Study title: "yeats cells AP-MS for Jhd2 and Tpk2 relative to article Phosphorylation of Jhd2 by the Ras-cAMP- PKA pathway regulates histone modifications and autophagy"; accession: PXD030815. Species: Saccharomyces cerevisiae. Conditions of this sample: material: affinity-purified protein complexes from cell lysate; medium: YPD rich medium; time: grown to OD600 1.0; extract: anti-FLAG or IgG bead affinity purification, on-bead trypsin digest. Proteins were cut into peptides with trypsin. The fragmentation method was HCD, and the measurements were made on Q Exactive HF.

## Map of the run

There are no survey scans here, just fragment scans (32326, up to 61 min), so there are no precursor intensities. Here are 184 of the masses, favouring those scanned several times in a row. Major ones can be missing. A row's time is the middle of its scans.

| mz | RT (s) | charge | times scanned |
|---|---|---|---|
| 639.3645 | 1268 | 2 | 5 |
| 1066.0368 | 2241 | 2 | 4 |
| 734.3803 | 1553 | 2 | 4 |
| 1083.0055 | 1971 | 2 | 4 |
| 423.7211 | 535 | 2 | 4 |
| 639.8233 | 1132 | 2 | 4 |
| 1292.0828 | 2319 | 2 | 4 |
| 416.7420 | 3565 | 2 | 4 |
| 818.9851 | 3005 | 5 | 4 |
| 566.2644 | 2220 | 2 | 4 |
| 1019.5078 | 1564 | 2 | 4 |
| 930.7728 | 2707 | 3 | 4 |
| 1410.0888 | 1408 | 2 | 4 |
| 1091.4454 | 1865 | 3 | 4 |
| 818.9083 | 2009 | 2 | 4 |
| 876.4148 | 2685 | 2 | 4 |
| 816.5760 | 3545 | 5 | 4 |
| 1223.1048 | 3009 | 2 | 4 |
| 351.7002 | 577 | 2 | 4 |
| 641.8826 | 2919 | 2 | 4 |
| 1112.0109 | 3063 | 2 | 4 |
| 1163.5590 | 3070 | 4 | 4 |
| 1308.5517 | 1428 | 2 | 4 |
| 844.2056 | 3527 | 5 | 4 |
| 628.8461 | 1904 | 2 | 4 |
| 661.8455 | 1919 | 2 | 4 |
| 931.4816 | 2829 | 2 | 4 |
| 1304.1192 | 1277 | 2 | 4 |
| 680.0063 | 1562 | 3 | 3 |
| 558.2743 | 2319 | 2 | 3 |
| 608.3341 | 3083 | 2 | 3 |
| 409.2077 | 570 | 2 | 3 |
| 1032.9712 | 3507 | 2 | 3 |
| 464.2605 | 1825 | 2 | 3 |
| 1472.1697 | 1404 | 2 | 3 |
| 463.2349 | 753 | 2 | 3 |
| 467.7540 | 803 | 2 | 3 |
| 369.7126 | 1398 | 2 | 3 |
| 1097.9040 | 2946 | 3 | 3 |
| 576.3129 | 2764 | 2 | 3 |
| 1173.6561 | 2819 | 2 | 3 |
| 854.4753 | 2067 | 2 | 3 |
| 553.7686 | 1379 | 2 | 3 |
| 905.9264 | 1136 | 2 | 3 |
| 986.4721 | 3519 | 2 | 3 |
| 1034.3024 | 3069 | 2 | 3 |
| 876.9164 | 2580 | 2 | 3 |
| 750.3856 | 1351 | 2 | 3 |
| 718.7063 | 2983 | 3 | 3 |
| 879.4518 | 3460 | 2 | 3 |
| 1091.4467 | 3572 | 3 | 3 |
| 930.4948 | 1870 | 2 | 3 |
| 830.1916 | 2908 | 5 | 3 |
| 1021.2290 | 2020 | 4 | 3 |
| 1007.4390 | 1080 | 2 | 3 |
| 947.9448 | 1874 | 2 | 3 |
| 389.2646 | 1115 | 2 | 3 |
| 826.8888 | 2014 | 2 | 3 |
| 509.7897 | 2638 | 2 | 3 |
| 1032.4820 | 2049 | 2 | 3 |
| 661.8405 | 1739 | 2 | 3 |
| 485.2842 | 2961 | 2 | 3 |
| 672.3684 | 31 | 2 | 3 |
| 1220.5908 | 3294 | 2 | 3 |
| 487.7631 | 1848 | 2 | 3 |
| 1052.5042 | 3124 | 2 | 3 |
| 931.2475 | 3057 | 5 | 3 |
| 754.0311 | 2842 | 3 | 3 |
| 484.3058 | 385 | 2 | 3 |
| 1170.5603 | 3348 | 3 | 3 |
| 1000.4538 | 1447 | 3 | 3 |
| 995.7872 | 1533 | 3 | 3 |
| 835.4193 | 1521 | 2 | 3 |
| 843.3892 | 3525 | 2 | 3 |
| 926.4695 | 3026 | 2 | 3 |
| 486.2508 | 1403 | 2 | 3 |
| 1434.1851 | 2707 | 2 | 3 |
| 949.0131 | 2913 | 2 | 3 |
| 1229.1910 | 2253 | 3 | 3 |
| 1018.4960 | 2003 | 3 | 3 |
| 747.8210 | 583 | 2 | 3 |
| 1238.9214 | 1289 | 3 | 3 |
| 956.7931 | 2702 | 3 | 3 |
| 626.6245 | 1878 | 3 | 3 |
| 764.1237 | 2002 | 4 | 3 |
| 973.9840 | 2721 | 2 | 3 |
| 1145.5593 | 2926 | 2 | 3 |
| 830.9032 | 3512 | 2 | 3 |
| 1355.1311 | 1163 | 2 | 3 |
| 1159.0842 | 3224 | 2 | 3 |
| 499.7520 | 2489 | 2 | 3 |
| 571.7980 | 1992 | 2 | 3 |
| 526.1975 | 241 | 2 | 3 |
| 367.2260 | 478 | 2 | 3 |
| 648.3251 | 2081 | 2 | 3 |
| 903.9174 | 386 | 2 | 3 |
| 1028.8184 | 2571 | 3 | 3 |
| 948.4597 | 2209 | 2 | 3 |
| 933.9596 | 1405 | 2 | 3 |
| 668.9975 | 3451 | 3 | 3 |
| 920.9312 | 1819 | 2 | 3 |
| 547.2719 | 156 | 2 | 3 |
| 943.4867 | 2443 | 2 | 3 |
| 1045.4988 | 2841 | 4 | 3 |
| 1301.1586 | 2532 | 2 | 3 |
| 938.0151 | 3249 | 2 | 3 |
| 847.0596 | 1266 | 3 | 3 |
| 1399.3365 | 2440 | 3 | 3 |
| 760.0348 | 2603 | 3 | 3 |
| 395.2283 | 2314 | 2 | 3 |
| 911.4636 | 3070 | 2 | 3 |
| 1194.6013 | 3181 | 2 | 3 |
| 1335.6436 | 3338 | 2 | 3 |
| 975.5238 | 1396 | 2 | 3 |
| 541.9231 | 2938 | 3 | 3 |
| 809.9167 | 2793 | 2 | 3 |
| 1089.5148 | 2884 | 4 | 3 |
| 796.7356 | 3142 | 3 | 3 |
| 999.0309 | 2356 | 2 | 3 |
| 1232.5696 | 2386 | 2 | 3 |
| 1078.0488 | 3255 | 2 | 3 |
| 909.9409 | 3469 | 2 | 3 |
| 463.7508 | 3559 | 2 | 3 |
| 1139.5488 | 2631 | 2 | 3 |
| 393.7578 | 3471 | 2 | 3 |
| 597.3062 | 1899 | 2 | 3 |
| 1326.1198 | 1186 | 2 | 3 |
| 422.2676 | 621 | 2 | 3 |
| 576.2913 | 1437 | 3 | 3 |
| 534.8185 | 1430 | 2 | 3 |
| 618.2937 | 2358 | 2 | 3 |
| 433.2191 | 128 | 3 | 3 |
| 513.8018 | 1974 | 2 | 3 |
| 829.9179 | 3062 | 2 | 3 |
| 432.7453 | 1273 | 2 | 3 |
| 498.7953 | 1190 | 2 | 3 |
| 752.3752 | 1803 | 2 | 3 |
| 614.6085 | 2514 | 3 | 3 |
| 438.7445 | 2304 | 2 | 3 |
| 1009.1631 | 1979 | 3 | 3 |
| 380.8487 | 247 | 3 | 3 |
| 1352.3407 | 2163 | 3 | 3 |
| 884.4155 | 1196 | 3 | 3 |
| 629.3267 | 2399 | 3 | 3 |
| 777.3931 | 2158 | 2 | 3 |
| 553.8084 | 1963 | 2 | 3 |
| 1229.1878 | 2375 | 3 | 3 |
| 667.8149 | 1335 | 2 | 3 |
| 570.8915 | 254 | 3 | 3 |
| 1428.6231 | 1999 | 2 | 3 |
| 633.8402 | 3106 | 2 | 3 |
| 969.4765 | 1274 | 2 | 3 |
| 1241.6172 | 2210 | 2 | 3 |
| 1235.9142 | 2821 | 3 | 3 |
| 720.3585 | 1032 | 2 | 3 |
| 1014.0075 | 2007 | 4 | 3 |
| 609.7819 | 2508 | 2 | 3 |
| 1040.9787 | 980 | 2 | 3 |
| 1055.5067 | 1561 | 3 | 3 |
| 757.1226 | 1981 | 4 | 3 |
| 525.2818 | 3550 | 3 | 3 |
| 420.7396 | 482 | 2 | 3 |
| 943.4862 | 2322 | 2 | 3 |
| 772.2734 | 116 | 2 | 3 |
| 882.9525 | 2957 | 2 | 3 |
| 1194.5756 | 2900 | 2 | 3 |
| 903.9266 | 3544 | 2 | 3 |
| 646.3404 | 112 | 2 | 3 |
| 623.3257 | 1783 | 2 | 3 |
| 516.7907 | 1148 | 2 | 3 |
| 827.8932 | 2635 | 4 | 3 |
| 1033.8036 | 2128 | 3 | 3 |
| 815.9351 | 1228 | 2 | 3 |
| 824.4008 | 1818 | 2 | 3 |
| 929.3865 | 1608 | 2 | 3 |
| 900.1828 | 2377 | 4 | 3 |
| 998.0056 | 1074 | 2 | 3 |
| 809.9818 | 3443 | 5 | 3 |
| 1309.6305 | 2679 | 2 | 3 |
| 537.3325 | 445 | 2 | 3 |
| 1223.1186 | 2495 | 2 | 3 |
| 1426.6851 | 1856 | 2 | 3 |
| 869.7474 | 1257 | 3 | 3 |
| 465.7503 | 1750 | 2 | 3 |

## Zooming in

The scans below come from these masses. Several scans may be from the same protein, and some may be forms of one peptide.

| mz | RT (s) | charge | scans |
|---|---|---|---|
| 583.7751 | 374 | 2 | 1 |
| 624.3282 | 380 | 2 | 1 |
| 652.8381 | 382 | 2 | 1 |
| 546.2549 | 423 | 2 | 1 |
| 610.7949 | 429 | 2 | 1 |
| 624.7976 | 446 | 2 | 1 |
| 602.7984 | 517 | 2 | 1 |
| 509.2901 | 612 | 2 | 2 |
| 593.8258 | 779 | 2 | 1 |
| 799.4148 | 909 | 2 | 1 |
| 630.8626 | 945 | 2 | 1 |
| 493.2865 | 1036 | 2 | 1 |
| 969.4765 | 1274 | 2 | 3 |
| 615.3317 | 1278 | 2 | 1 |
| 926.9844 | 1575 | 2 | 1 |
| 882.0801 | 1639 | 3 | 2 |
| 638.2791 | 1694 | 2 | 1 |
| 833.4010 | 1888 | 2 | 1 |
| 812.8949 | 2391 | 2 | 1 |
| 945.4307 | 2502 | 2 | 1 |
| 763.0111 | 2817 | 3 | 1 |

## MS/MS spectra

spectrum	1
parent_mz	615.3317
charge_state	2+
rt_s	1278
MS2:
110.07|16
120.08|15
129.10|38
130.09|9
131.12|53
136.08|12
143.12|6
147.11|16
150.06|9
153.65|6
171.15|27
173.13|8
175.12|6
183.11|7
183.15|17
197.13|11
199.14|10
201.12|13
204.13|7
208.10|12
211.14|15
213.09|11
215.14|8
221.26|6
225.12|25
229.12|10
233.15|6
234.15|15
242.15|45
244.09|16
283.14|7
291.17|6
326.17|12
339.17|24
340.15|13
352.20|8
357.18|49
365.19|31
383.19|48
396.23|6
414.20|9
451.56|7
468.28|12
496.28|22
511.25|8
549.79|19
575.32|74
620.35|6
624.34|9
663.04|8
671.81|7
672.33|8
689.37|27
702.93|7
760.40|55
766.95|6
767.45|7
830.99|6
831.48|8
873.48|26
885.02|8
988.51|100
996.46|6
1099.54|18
Rank 1: LQDIANPIMSK
Confidence in the match: 99%
Interpreted peaks: 129.10 is y1-18, 130.09 is y1-17, 147.11 is y1, 183.15 is internal PI-28, 201.12 is internal DI-28, 211.14 is internal PI, 225.12 is b2-17, 229.12 is internal DI, 234.15 is y2, 242.15 is b2, 244.09 is internal QD, 283.14 is internal ANP, 339.17 is b3-18, 340.15 is b3-17, 357.18 is b3, 365.19 is y3, 396.23 is internal IANP, 414.20 is internal DIAN, 549.79 is y10-18^2, 575.32 is y5, 689.37 is y6, 760.40 is y7, 873.48 is y8, 988.51 is y9, 1099.54 is y10-17

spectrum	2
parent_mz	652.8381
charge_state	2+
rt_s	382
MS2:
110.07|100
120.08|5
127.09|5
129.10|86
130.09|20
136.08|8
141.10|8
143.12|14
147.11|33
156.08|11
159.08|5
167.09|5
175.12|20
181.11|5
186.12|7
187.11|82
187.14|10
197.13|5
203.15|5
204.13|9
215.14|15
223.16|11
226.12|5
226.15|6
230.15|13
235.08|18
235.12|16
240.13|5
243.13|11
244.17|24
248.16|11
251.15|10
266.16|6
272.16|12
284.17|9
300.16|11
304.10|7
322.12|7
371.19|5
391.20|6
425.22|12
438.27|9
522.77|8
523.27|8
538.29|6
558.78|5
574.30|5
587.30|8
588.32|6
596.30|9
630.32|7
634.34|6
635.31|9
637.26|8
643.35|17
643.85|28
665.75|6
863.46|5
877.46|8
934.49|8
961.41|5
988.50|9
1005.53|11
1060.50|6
Rank 1: LE[Carbamidomethyl]QADKDTVTK
Confidence in the match: 45%
Also possible: [Carbamidomethyl]-LEQADKDTVTK (10%); LEQADKD[Carbamidomethyl]TVTK (5%); LEQAD[Carbamidomethyl]KDTVTK (5%); something else (35%)
The site of the modification is ambiguous.
Interpreted peaks for the leading candidate: 129.10 is y1-18, 130.09 is y1-17, 147.11 is y1, 230.15 is y2-18, 248.16 is y2, 272.16 is a2, 300.16 is b2, 596.30 is y10^2, 877.46 is y8, 988.50 is y9-17, 1005.53 is y9

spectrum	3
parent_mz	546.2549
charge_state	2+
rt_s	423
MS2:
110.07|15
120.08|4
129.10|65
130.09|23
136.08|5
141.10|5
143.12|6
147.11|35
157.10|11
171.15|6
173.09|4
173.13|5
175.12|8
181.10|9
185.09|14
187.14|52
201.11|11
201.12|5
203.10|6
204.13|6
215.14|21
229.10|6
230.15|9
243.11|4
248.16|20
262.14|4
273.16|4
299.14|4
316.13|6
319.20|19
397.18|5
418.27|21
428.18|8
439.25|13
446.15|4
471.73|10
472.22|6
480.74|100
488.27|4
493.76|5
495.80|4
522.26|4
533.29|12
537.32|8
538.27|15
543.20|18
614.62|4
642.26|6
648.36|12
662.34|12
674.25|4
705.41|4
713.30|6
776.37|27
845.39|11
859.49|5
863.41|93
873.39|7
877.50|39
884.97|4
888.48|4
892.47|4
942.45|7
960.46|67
Rank 1: MPSNEDVATK
Confidence in the match: 99%
Interpreted peaks: 129.10 is y1-18, 130.09 is y1-17, 147.11 is y1, 157.10 is internal PS-28, 173.09 is internal AT, 185.09 is internal PS, 201.11 is a2, 229.10 is b2, 230.15 is y2-18, 248.16 is y2, 299.14 is internal PSN, 316.13 is b3, 319.20 is y3, 418.27 is y4, 428.18 is internal PSNE, 446.15 is internal SNED, 471.73 is y9-18^2, 472.22 is y9-17^2, 480.74 is y9^2, 533.29 is y5, 543.20 is internal PSNED, 662.34 is y6, 674.25 is b6, 863.41 is y8, 942.45 is y9-18, 960.46 is y9

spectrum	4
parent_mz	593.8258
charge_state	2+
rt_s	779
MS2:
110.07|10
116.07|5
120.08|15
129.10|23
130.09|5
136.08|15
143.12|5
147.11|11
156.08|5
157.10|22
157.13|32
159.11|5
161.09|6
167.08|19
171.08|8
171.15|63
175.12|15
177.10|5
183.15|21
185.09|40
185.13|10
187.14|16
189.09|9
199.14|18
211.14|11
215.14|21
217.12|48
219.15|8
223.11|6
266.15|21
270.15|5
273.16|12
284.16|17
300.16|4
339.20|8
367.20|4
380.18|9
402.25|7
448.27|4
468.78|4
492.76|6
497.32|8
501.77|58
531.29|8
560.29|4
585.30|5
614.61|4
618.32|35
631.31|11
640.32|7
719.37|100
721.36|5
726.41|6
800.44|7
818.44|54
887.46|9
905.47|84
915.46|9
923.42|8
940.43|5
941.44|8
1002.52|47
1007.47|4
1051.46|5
Rank 1: ALPSVTSEQVR
Confidence in the match: 99%
Interpreted peaks: 157.10 is internal PS-28, 157.13 is a2, 161.09 is internal TS-28, 167.08 is internal PS-18, 171.08 is internal TS-18, 175.12 is y1, 183.15 is internal LP-28, 185.09 is internal PS, 185.13 is b2, 189.09 is internal TS, 211.14 is internal LP, 266.15 is internal PSV-18, 284.16 is internal PSV, 402.25 is y3, 492.76 is y9-18^2, 501.77 is y9^2, 531.29 is y4, 618.32 is y5, 719.37 is y6, 818.44 is y7, 887.46 is y8-18, 905.47 is y8, 1002.52 is y9

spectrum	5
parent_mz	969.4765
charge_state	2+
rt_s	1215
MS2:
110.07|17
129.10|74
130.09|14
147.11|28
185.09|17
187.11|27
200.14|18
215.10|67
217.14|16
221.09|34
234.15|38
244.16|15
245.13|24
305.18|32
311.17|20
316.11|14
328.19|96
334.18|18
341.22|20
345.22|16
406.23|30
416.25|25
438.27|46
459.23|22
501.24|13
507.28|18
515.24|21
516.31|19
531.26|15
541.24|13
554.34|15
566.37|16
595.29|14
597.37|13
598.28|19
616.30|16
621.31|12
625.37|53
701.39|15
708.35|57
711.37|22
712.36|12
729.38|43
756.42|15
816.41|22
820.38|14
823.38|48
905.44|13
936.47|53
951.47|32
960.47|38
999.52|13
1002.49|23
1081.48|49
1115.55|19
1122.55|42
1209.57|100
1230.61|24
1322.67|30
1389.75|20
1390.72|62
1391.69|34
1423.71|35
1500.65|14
Rank 1: KAEE[Carbamidomethyl]TISWLDSNTTASK
Confidence in the match: 65%
Also possible: KAE[Carbamidomethyl]ETISWLDSNTTASK (10%); something else (25%)
The site of the modification is ambiguous.
Interpreted peaks for the leading candidate: 129.10 is y1-18, 130.09 is y1-17, 147.11 is y1, 200.14 is b2, 234.15 is y2, 305.18 is y3, 311.17 is b3-18, 316.11 is internal EE[Carbamidomethyl], 406.23 is y4, 507.28 is y5, 598.28 is b5-18, 616.30 is b5, 708.35 is y7, 711.37 is b6-18, 712.36 is y13^2, 729.38 is b6, 816.41 is b7, 823.38 is y8, 905.44 is y16^2, 936.47 is y9, 960.47 is p-18^2, 1002.49 is b8, 1122.55 is y10, 1209.57 is y11, 1230.61 is b10, 1322.67 is y12, 1423.71 is y13

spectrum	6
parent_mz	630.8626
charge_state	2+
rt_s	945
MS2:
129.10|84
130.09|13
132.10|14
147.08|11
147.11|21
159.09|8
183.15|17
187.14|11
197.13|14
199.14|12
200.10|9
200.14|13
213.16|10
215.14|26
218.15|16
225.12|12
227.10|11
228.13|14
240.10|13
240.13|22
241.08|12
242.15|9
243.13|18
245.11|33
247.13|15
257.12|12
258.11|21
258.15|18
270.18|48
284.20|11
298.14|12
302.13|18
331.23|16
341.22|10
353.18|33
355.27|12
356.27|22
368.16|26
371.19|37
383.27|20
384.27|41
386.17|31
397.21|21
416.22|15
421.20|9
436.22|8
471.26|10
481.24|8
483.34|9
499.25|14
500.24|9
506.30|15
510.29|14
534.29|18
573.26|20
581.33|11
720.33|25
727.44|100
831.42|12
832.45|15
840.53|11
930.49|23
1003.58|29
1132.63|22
Rank 1: KEYIPEAVLAK
Confidence in the match: 99%
Interpreted peaks: 129.10 is y1-18, 130.09 is y1-17, 147.11 is y1, 200.14 is y2-18, 218.15 is y2, 240.13 is b2-18, 258.15 is b2, 284.20 is internal AVL, 298.14 is internal PEA, 331.23 is y3, 397.21 is internal PEAV, 421.20 is b3, 506.30 is a4, 510.29 is internal PEAVL, 534.29 is b4, 581.33 is internal PEAVLA, 727.44 is y7, 831.42 is b7, 840.53 is y8, 930.49 is b8, 1003.58 is y9, 1132.63 is y10

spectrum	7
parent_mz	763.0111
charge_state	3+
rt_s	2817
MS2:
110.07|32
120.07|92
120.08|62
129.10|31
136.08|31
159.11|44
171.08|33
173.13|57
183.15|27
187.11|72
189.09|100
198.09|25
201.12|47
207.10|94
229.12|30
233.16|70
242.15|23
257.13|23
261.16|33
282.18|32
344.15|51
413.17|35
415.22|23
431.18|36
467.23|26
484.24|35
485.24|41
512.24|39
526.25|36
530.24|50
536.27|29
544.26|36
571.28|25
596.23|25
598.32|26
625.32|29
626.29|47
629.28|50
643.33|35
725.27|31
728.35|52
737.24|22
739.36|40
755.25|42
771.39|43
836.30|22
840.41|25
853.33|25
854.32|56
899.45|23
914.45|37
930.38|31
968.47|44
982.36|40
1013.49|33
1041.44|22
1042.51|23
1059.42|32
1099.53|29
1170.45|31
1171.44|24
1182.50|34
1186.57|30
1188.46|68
Rank 1: VSLDDLQQSIEEDEDHVQST
Confidence in the match: 99%
Interpreted peaks: 110.07 is immonium H, 120.07 is y1, 159.11 is a2, 187.11 is b2, 189.09 is y2-18, 207.10 is y2, 282.18 is b3-18, 344.15 is internal LDD, 415.22 is b4, 431.18 is internal SLDD, 485.24 is internal DLQQ, 512.24 is b5-18, 530.24 is b5, 571.28 is y5, 625.32 is b6-18, 643.33 is b6, 771.39 is b7, 899.45 is b8, 930.38 is y8, 968.47 is b9-18, 1059.42 is y9, 1170.45 is y10-18, 1171.44 is y10-17, 1188.46 is y10

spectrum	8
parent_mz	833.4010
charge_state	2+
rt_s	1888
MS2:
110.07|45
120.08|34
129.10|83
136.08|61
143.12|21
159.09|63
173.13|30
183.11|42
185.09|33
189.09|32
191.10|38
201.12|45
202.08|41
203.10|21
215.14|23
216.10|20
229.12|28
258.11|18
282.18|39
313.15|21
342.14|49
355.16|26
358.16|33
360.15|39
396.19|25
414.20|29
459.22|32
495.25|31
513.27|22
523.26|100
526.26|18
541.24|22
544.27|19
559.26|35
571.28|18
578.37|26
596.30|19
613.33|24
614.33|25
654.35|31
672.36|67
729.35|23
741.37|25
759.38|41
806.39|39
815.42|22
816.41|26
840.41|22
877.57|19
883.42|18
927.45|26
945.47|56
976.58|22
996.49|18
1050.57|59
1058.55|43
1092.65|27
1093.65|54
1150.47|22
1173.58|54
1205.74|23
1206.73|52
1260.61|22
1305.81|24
Rank 1: KAEETISWLDSNTTA
Confidence in the match: 99%
Interpreted peaks: 159.09 is immonium W, 183.11 is b2-17, 191.10 is y2, 654.35 is b6-18, 672.36 is b6, 729.35 is b13-18^2, 759.38 is b7, 927.45 is b8-18, 945.47 is b8, 1058.55 is b9, 1173.58 is b10, 1260.61 is b11

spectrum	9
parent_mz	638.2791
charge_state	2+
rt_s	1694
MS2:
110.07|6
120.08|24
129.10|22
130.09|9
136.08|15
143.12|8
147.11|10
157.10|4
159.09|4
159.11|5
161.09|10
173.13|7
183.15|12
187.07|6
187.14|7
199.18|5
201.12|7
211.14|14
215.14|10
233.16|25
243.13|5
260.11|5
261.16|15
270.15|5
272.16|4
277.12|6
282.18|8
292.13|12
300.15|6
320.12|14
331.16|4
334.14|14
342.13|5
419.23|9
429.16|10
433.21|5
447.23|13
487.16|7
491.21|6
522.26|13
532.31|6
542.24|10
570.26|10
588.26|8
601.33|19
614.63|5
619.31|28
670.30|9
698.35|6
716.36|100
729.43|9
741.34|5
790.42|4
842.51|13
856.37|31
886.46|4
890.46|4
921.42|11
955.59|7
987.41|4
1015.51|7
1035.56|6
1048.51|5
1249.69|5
Rank 1: SPEDIQADMQAA
Confidence in the match: 90%
Interpreted peaks: 157.10 is a2, 161.09 is y2, 429.16 is b4, 542.24 is b5, 670.30 is b6, 741.34 is b7, 856.37 is b8, 987.41 is b9

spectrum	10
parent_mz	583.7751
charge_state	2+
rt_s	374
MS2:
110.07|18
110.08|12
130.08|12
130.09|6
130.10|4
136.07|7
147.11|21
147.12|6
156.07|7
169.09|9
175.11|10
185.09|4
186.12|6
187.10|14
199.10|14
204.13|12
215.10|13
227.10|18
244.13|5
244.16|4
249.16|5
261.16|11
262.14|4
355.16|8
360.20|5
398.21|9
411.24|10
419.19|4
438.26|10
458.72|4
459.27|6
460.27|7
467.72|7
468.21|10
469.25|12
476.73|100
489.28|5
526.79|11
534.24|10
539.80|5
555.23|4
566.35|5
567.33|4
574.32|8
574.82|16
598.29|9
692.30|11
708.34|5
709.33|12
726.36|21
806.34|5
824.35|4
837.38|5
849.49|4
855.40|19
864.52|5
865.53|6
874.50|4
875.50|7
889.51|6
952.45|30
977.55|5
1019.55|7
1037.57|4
Rank 1: VDPEQEAHNK
Confidence in the match: 99%
Interpreted peaks: 261.16 is y2, 355.16 is internal PEQ, 398.21 is y3, 419.19 is y7-18^2, 467.72 is y8-18^2, 468.21 is y8-17^2, 469.25 is y4, 476.73 is y8^2, 534.24 is y9^2, 598.29 is y5, 692.30 is internal PEQEAH, 708.34 is y6-18, 709.33 is y6-17, 726.36 is y6, 837.38 is y7-18, 855.40 is y7, 952.45 is y8

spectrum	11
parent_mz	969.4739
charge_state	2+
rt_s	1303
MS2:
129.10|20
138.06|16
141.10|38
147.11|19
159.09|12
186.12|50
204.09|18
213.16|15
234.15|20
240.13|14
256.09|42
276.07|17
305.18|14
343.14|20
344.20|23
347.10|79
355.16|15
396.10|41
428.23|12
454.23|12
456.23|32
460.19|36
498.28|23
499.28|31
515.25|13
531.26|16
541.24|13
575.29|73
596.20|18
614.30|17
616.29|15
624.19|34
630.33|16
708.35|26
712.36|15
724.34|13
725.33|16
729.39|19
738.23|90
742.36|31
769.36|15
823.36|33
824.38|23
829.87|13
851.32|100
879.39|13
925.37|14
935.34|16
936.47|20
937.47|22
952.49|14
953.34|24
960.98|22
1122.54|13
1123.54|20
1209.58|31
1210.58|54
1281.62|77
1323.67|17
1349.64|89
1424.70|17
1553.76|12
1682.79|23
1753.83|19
Rank 1: K[Carbamidomethyl]AEETISWLDSNTTASK
Confidence in the match: 55%
Also possible: KAEE[Carbamidomethyl]TISWLDSNTTASK (10%); KAE[Carbamidomethyl]ETISWLDSNTTASK (10%); [Carbamidomethyl]-KAEETISWLDSNTTASK (10%)
The site of the modification is ambiguous.
Interpreted peaks for the leading candidate: 129.10 is y1-18, 147.11 is y1, 159.09 is immonium W, 234.15 is y2, 240.13 is b2-17, 305.18 is y3, 515.25 is b4, 616.29 is b5, 708.35 is y7, 712.36 is y13^2, 936.47 is y9, 937.47 is y9 iso1, 1122.54 is y10, 1209.58 is y11

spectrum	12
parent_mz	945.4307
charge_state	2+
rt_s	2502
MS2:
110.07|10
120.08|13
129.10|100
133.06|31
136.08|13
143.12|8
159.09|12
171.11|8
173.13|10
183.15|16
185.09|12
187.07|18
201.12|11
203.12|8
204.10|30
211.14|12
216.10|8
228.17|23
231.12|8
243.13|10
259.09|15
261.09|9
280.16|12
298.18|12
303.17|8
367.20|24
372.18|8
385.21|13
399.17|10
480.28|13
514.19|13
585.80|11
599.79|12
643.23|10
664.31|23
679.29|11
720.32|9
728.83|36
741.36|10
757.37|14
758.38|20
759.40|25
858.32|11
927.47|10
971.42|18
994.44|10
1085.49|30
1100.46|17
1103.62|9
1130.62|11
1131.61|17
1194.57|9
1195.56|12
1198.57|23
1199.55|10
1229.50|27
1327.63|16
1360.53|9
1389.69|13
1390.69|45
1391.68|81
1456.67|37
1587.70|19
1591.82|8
Rank 1: PWDDETNLEEMVANVK
Confidence in the match: 75%
Also possible: something else (25%)
Interpreted peaks: 129.10 is y1-18, 159.09 is immonium W, 228.17 is y2-18, 399.17 is b3, 514.19 is b4, 643.23 is b5, 858.32 is b7, 971.42 is b8, 1100.46 is b9, 1229.50 is b10, 1360.53 is b11

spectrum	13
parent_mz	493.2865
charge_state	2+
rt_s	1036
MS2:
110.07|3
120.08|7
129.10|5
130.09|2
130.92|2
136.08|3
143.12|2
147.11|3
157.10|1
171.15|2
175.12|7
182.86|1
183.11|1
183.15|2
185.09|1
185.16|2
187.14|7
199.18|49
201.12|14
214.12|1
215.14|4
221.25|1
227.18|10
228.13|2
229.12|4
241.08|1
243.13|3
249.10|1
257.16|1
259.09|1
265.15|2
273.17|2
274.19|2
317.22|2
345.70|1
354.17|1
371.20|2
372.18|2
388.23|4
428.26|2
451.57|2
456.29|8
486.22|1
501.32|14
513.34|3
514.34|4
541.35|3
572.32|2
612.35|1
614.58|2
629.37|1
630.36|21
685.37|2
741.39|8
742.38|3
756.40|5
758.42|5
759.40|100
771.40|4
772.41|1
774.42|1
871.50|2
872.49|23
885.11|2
Rank 1: IIEELNVR
Confidence in the match: 99%
Interpreted peaks: 175.12 is y1, 199.18 is a2, 214.12 is internal NV, 215.14 is internal IE-28, 227.18 is b2, 228.13 is internal LN, 241.08 is internal EE-18, 243.13 is internal IE, 257.16 is y2-17, 259.09 is internal EE, 274.19 is y2, 371.20 is y3-17, 372.18 is internal IEE, 388.23 is y3, 486.22 is internal EELN, 501.32 is y4, 612.35 is y5-18, 630.36 is y5, 741.39 is y6-18, 759.40 is y6, 872.49 is y7

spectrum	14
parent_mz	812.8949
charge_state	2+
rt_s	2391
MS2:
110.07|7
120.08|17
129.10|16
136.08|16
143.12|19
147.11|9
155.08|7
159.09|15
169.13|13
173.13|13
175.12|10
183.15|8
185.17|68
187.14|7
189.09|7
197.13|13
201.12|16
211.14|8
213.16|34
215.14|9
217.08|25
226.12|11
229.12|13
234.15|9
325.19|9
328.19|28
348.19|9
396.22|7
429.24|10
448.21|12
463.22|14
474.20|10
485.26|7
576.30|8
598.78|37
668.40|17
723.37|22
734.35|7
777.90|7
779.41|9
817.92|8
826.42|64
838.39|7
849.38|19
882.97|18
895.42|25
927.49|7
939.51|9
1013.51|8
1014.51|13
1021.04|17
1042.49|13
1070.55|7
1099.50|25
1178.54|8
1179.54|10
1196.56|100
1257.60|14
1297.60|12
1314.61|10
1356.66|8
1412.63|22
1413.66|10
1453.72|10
Rank 1: VIDTPGFGDFIDNSK
Confidence in the match: 99%
Interpreted peaks: 120.08 is immonium F, 129.10 is y1-18, 147.11 is y1, 155.08 is internal PG, 185.17 is a2, 189.09 is internal DT-28, 201.12 is internal ID-28, 213.16 is b2, 217.08 is internal DT, 229.12 is internal ID, 234.15 is y2, 328.19 is b3, 348.19 is y3, 429.24 is b4, 448.21 is y8^2, 463.22 is y4, 474.20 is internal PGFGD, 576.30 is y5, 598.78 is y11^2, 723.37 is y6, 838.39 is y7, 895.42 is y8, 1042.49 is y9, 1099.50 is y10, 1178.54 is y11-18, 1179.54 is y11-17, 1196.56 is y11, 1297.60 is y12, 1412.63 is y13

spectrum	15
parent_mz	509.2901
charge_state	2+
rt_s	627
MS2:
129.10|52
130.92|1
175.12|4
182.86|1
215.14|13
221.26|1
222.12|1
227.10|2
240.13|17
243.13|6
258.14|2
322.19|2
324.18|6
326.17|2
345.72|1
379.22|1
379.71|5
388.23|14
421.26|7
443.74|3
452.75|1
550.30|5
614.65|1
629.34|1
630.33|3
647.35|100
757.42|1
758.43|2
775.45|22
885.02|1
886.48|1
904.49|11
Rank 1: IEKPEVFR
Confidence in the match: 99%
Interpreted peaks: 175.12 is y1, 215.14 is a2, 227.10 is internal PE, 240.13 is internal EK-18, 243.13 is b2, 258.14 is internal EK, 322.19 is y2, 324.18 is y5^2, 326.17 is internal PEV, 379.22 is y6-18^2, 379.71 is y6-17^2, 388.23 is y6^2, 421.26 is y3, 443.74 is y7-18^2, 452.75 is y7^2, 550.30 is y4, 629.34 is y5-18, 630.33 is y5-17, 647.35 is y5, 758.43 is y6-17, 775.45 is y6, 886.48 is y7-18, 904.49 is y7

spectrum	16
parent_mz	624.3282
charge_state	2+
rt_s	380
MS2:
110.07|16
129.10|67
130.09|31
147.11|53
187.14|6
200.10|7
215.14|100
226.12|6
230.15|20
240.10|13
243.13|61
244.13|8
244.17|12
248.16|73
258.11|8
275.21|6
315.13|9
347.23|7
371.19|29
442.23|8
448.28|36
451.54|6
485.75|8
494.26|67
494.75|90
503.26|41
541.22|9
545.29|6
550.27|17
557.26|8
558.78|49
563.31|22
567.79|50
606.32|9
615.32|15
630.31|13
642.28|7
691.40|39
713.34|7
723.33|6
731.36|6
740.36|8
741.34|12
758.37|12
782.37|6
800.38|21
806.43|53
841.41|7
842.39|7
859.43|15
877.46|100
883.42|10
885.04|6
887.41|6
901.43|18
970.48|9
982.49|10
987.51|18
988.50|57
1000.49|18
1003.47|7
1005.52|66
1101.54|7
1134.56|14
Rank 1: LEQADKDTVTK
Confidence in the match: 99%
Interpreted peaks: 129.10 is y1-18, 130.09 is y1-17, 147.11 is y1, 200.10 is internal QA, 215.14 is a2, 230.15 is y2-18, 240.10 is internal EQ-18, 243.13 is b2, 248.16 is y2, 258.11 is internal EQ, 315.13 is internal QAD, 347.23 is y3, 371.19 is b3, 442.23 is b4, 448.28 is y4, 494.26 is y9-18^2, 494.75 is y9-17^2, 503.26 is y9^2, 545.29 is y5-18, 557.26 is b5, 558.78 is y10-18^2, 563.31 is y5, 567.79 is y10^2, 615.32 is p-18^2, 691.40 is y6, 782.37 is b7-18, 800.38 is b7, 806.43 is y7, 877.46 is y8, 883.42 is b8-18, 901.43 is b8, 982.49 is b9-18, 987.51 is y9-18, 988.50 is y9-17, 1000.49 is b9, 1005.52 is y9, 1101.54 is b10, 1134.56 is y10

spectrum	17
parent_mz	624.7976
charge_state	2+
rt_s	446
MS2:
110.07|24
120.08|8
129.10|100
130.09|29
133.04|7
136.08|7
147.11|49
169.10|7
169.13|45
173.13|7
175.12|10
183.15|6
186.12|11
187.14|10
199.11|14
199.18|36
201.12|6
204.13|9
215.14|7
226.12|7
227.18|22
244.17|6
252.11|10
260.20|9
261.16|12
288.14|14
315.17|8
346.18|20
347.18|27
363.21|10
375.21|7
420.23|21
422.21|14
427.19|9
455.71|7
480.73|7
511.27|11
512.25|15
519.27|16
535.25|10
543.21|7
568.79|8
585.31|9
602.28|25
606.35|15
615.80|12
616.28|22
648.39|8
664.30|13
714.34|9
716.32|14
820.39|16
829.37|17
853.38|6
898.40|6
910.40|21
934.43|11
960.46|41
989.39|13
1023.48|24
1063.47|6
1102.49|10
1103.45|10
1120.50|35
Rank 1: KGENGVEDC[Carbamidomethyl]LK
Confidence in the match: 99%
Interpreted peaks: 129.10 is y1-18, 130.09 is y1-17, 133.04 is immonium C(cam), 147.11 is y1, 169.10 is b2-17, 186.12 is b2, 260.20 is y2, 315.17 is b3, 420.23 is y3, 535.25 is y4, 585.31 is b6, 615.80 is p-18^2, 616.28 is p-17^2, 664.30 is y5, 714.34 is b7, 820.39 is y7, 829.37 is b8, 934.43 is y8, 989.39 is b9, 1063.47 is y9, 1102.49 is b10, 1103.45 is y10-17, 1120.50 is y10

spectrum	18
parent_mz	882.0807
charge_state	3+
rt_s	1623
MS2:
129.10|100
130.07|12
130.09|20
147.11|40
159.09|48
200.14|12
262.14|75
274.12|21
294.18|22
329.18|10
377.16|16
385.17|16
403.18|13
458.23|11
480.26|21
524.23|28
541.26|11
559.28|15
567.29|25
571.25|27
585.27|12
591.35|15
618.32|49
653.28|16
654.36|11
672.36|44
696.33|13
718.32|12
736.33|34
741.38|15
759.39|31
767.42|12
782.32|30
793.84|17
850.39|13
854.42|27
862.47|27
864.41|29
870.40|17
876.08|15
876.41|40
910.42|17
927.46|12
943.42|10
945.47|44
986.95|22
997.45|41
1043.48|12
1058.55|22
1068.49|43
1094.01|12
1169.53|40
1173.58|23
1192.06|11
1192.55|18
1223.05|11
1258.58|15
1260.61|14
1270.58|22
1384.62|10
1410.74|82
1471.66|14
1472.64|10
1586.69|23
Compared with scan 8, this peptide measures about 978.43 Da heavier. Recurring here: that scan's b6, b7, b8, b9, b10 and b11. Shifted by that mass: scan 8's y2 to 1169.53 (y10 here).
Rank 1: KAEETISWLDSNTTASKEEFDDK
Confidence in the match: 99%
Interpreted peaks: 129.10 is y1-18, 130.09 is y1-17, 147.11 is y1, 159.09 is immonium W, 200.14 is b2, 262.14 is y2, 274.12 is internal SW, 329.18 is b3, 377.16 is y3, 458.23 is b4, 524.23 is y4, 541.26 is b5-18, 559.28 is b5, 585.27 is y10^2, 653.28 is y5, 672.36 is b6, 736.33 is y13^2, 741.38 is b7-18, 759.39 is b7, 782.32 is y6, 793.84 is y14^2, 850.39 is y15^2, 876.08 is p-18^3, 876.41 is p-17^3, 910.42 is y7, 927.46 is b8-18, 943.42 is y16^2, 945.47 is b8, 986.95 is y17^2, 997.45 is y8, 1043.48 is y18^2, 1058.55 is b9, 1068.49 is y9, 1094.01 is y19^2, 1169.53 is y10, 1173.58 is b10, 1192.06 is b21^2, 1192.55 is b21^2 iso1, 1223.05 is y21^2, 1258.58 is y22^2, 1260.61 is b11, 1270.58 is y11, 1384.62 is y12, 1471.66 is y13, 1586.69 is y14

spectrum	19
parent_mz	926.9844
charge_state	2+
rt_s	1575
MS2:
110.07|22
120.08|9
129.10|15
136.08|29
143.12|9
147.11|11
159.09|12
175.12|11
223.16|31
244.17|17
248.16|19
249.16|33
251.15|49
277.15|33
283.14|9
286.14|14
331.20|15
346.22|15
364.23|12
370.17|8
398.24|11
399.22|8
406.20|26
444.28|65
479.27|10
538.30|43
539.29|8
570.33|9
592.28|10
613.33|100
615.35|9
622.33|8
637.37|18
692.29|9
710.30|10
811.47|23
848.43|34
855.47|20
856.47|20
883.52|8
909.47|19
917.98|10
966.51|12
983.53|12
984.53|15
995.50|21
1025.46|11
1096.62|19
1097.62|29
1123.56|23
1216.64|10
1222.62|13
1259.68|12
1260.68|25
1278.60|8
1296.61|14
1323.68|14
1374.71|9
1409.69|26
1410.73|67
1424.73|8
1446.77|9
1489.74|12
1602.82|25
Rank 1: HLIDSATGDDISALPVTK
Confidence in the match: 99%
Interpreted peaks: 110.07 is immonium H, 129.10 is y1-18, 147.11 is y1, 223.16 is a2, 248.16 is y2, 251.15 is b2, 346.22 is b3-18, 364.23 is b3, 444.28 is y4, 479.27 is b4, 917.98 is p-18^2, 1025.46 is b10, 1216.64 is y12, 1278.60 is b13-18, 1296.61 is b13, 1374.71 is y14, 1409.69 is b14, 1489.74 is y15, 1602.82 is y16

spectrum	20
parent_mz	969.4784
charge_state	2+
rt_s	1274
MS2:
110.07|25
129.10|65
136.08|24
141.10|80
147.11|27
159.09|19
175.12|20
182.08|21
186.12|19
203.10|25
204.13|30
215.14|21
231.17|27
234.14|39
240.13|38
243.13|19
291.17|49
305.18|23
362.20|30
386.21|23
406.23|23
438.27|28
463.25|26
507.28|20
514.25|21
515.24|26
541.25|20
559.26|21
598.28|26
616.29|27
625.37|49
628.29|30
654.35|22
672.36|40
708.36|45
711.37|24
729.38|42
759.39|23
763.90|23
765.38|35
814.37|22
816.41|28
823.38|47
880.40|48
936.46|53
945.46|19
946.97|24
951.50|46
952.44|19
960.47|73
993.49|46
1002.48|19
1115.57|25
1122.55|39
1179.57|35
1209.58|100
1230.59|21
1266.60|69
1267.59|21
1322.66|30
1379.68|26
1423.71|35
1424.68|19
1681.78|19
Rank 1: [Carbamidomethyl]-KAEETISWLDSNTTASK
Confidence in the match: 45%
Also possible: K[Carbamidomethyl]AEETISWLDSNTTASK (25%); KAE[Carbamidomethyl]ETISWLDSNTTASK (15%); something else (15%)
The site of the modification is ambiguous.
Interpreted peaks for the leading candidate: 129.10 is y1-18, 147.11 is y1, 159.09 is immonium W, 186.12 is b1, 203.10 is internal TT, 215.14 is internal TI, 234.14 is y2, 240.13 is b2-17, 305.18 is y3, 386.21 is b3, 406.23 is y4, 507.28 is y5, 515.24 is b4, 598.28 is b5-18, 616.29 is b5, 708.36 is y7, 711.37 is b6-18, 729.38 is b6, 816.41 is b7, 823.38 is y8, 936.46 is y9, 960.47 is p-18^2, 1002.48 is b8, 1115.57 is b9, 1122.55 is y10, 1209.58 is y11, 1230.59 is b10, 1322.66 is y12, 1423.71 is y13, 1681.78 is y15

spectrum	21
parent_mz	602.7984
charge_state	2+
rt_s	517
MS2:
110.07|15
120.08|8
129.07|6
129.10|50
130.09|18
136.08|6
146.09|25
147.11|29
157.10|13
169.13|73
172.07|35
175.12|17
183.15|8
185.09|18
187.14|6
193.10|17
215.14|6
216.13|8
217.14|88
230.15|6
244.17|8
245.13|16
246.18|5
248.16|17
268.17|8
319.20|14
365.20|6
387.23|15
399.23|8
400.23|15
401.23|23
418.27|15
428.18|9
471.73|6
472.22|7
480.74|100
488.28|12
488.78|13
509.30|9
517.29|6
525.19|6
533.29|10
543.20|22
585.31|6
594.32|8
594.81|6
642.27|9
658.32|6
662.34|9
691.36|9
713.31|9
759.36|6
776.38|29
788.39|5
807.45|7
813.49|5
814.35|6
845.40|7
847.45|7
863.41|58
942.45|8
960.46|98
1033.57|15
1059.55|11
Against scan 3, the neutral mass is about 113.09 Da heavier. The peaks in common include that scan's y2, y3, y4, y5, y6, y8, y9 and y9^2.
Rank 1: IMPSNEDVATK
Confidence in the match: 99%
Interpreted peaks: 129.10 is y1-18, 130.09 is y1-17, 147.11 is y1, 157.10 is internal PS-28, 185.09 is internal PS, 217.14 is a2, 230.15 is y2-18, 245.13 is b2, 248.16 is y2, 319.20 is y3, 418.27 is y4, 428.18 is internal PSNE, 471.73 is y9-18^2, 472.22 is y9-17^2, 480.74 is y9^2, 533.29 is y5, 543.20 is internal PSNED, 642.27 is internal PSNEDV, 662.34 is y6, 759.36 is y7-17, 776.38 is y7, 845.40 is y8-18, 863.41 is y8, 942.45 is y9-18, 960.46 is y9

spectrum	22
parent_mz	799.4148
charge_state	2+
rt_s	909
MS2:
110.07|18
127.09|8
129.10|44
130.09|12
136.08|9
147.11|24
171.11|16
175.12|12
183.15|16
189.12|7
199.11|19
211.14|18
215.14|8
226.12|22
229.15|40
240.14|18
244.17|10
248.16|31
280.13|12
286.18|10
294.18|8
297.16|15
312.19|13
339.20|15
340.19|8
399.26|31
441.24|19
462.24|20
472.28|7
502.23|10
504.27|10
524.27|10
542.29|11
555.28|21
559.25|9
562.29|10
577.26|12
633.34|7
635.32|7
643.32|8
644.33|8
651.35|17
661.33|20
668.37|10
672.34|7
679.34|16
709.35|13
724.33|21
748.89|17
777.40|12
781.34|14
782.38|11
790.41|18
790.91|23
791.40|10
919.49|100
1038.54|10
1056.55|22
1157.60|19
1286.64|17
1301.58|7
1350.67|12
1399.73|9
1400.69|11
Rank 1: TPIETHPLFNAETK
Confidence in the match: 99%
Interpreted peaks: 110.07 is immonium H, 129.10 is y1-18, 130.09 is y1-17, 147.11 is y1, 171.11 is a2, 183.15 is internal PI-28, 199.11 is b2, 211.14 is internal PI, 248.16 is y2, 294.18 is b3-18, 312.19 is b3, 340.19 is internal PIE, 441.24 is b4, 524.27 is b5-18, 542.29 is b5, 562.29 is y5, 635.32 is y11-17^2, 651.35 is a6, 661.33 is b6-18, 672.34 is internal PLFNAE, 679.34 is b6, 709.35 is y6, 748.89 is y13^2, 790.41 is p-18^2, 790.91 is p-17^2, 919.49 is y8, 1038.54 is y9-18, 1056.55 is y9, 1157.60 is y10, 1286.64 is y11, 1350.67 is b12, 1399.73 is y12

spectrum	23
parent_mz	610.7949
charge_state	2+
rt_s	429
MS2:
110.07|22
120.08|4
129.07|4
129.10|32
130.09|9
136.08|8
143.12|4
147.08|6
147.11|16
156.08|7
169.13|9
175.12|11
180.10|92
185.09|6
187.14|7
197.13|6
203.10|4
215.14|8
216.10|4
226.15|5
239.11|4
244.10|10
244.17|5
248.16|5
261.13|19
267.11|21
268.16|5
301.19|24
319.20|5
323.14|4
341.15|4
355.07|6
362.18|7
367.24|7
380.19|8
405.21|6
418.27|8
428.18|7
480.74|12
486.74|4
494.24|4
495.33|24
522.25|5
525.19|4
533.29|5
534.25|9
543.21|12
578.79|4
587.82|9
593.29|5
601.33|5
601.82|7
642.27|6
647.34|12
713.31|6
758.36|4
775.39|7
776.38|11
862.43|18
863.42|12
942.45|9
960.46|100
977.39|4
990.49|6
Compared with scan 21, this peptide measures about 15.99 Da heavier. Recurring here: scan 21's y2, y3, y4, y5, y7, y8, y9 and y9^2. Moved by the same mass: scan 21's b2 to 261.13.
Rank 1: IM[Oxidation]PSNEDVATK
Confidence in the match: 98%
Interpreted peaks: 129.10 is y1-18, 130.09 is y1-17, 147.11 is y1, 197.13 is b2-64, 248.16 is y2, 261.13 is b2, 301.19 is y3-18, 319.20 is y3, 418.27 is y4, 428.18 is internal PSNE, 480.74 is y9^2, 533.29 is y5, 543.21 is internal PSNED, 578.79 is p-64^2, 642.27 is internal PSNEDV, 758.36 is y7-18, 776.38 is y7, 863.42 is y8, 942.45 is y9-18, 960.46 is y9

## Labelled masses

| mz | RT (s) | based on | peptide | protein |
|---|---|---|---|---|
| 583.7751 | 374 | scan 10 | VDPEQEAHNK | RPT4 |
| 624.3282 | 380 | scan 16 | LEQADKDTVTK | SSA1 |
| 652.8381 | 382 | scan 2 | LE[Carbamidomethyl]QADKDTVTK (only a guess) | SSA1, if the peptide is right |
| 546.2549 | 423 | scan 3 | MPSNEDVATK | EGD2 |
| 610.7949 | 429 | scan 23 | IM[Oxidation]PSNEDVATK | EGD2 |
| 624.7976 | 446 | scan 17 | KGENGVEDC[Carbamidomethyl]LK | ILS1 |
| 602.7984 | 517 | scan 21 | IMPSNEDVATK | EGD2 |
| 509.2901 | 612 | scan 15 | IEKPEVFR | EGD2 |
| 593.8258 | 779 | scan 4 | ALPSVTSEQVR | ILS1 |
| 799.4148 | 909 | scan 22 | TPIETHPLFNAETK | HCR1 |
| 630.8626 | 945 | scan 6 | KEYIPEAVLAK | ILS1 |
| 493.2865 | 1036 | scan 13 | IIEELNVR | ILS1 |
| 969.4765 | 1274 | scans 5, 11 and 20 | KAEE[Carbamidomethyl]TISWLDSNTTASK (uncertain) | SSA1, if the peptide is right |
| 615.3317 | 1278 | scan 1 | LQDIANPIMSK | SSA1 |
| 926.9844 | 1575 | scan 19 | HLIDSATGDDISALPVTK | CDC10 |
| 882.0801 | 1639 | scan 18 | KAEETISWLDSNTTASKEEFDDK | SSA1 |
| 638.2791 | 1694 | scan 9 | SPEDIQADMQAA | EGD2 |
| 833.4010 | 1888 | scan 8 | KAEETISWLDSNTTA | SSA1 |
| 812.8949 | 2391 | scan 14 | VIDTPGFGDFIDNSK | CDC10 |
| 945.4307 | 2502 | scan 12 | PWDDETNLEEMVANVK (uncertain) | EFB1, if the peptide is right |
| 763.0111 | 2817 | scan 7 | VSLDDLQQSIEEDEDHVQST | EFB1 |

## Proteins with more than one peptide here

- Scans 1, 8, 11, 16, 18 and 20: 5 peptides of Heat shock protein SSA1 (SSA1, P10591). These scans cover residues 557-590 and 594-604 of its 642 residues. Scans 2 and 5 may belong here too.
- Scans 3, 9, 15, 21 and 23: 4 peptides of Nascent polypeptide-associated complex subunit alpha (EGD2, P38879). These scans cover residues 50-57 and 90-112 of its 174 residues.
- Scans 4, 6, 13 and 17: 4 peptides of Isoleucine--tRNA ligase, cytoplasmic (ILS1, P09436). These scans cover residues 743-753, 785-795, 872-879 and 917-927 of its 1072 residues.
- Scans 14 and 19: 2 peptides of Cell division control protein 10 (CDC10, P25342). These scans cover residues 56-73 and 95-109 of its 322 residues.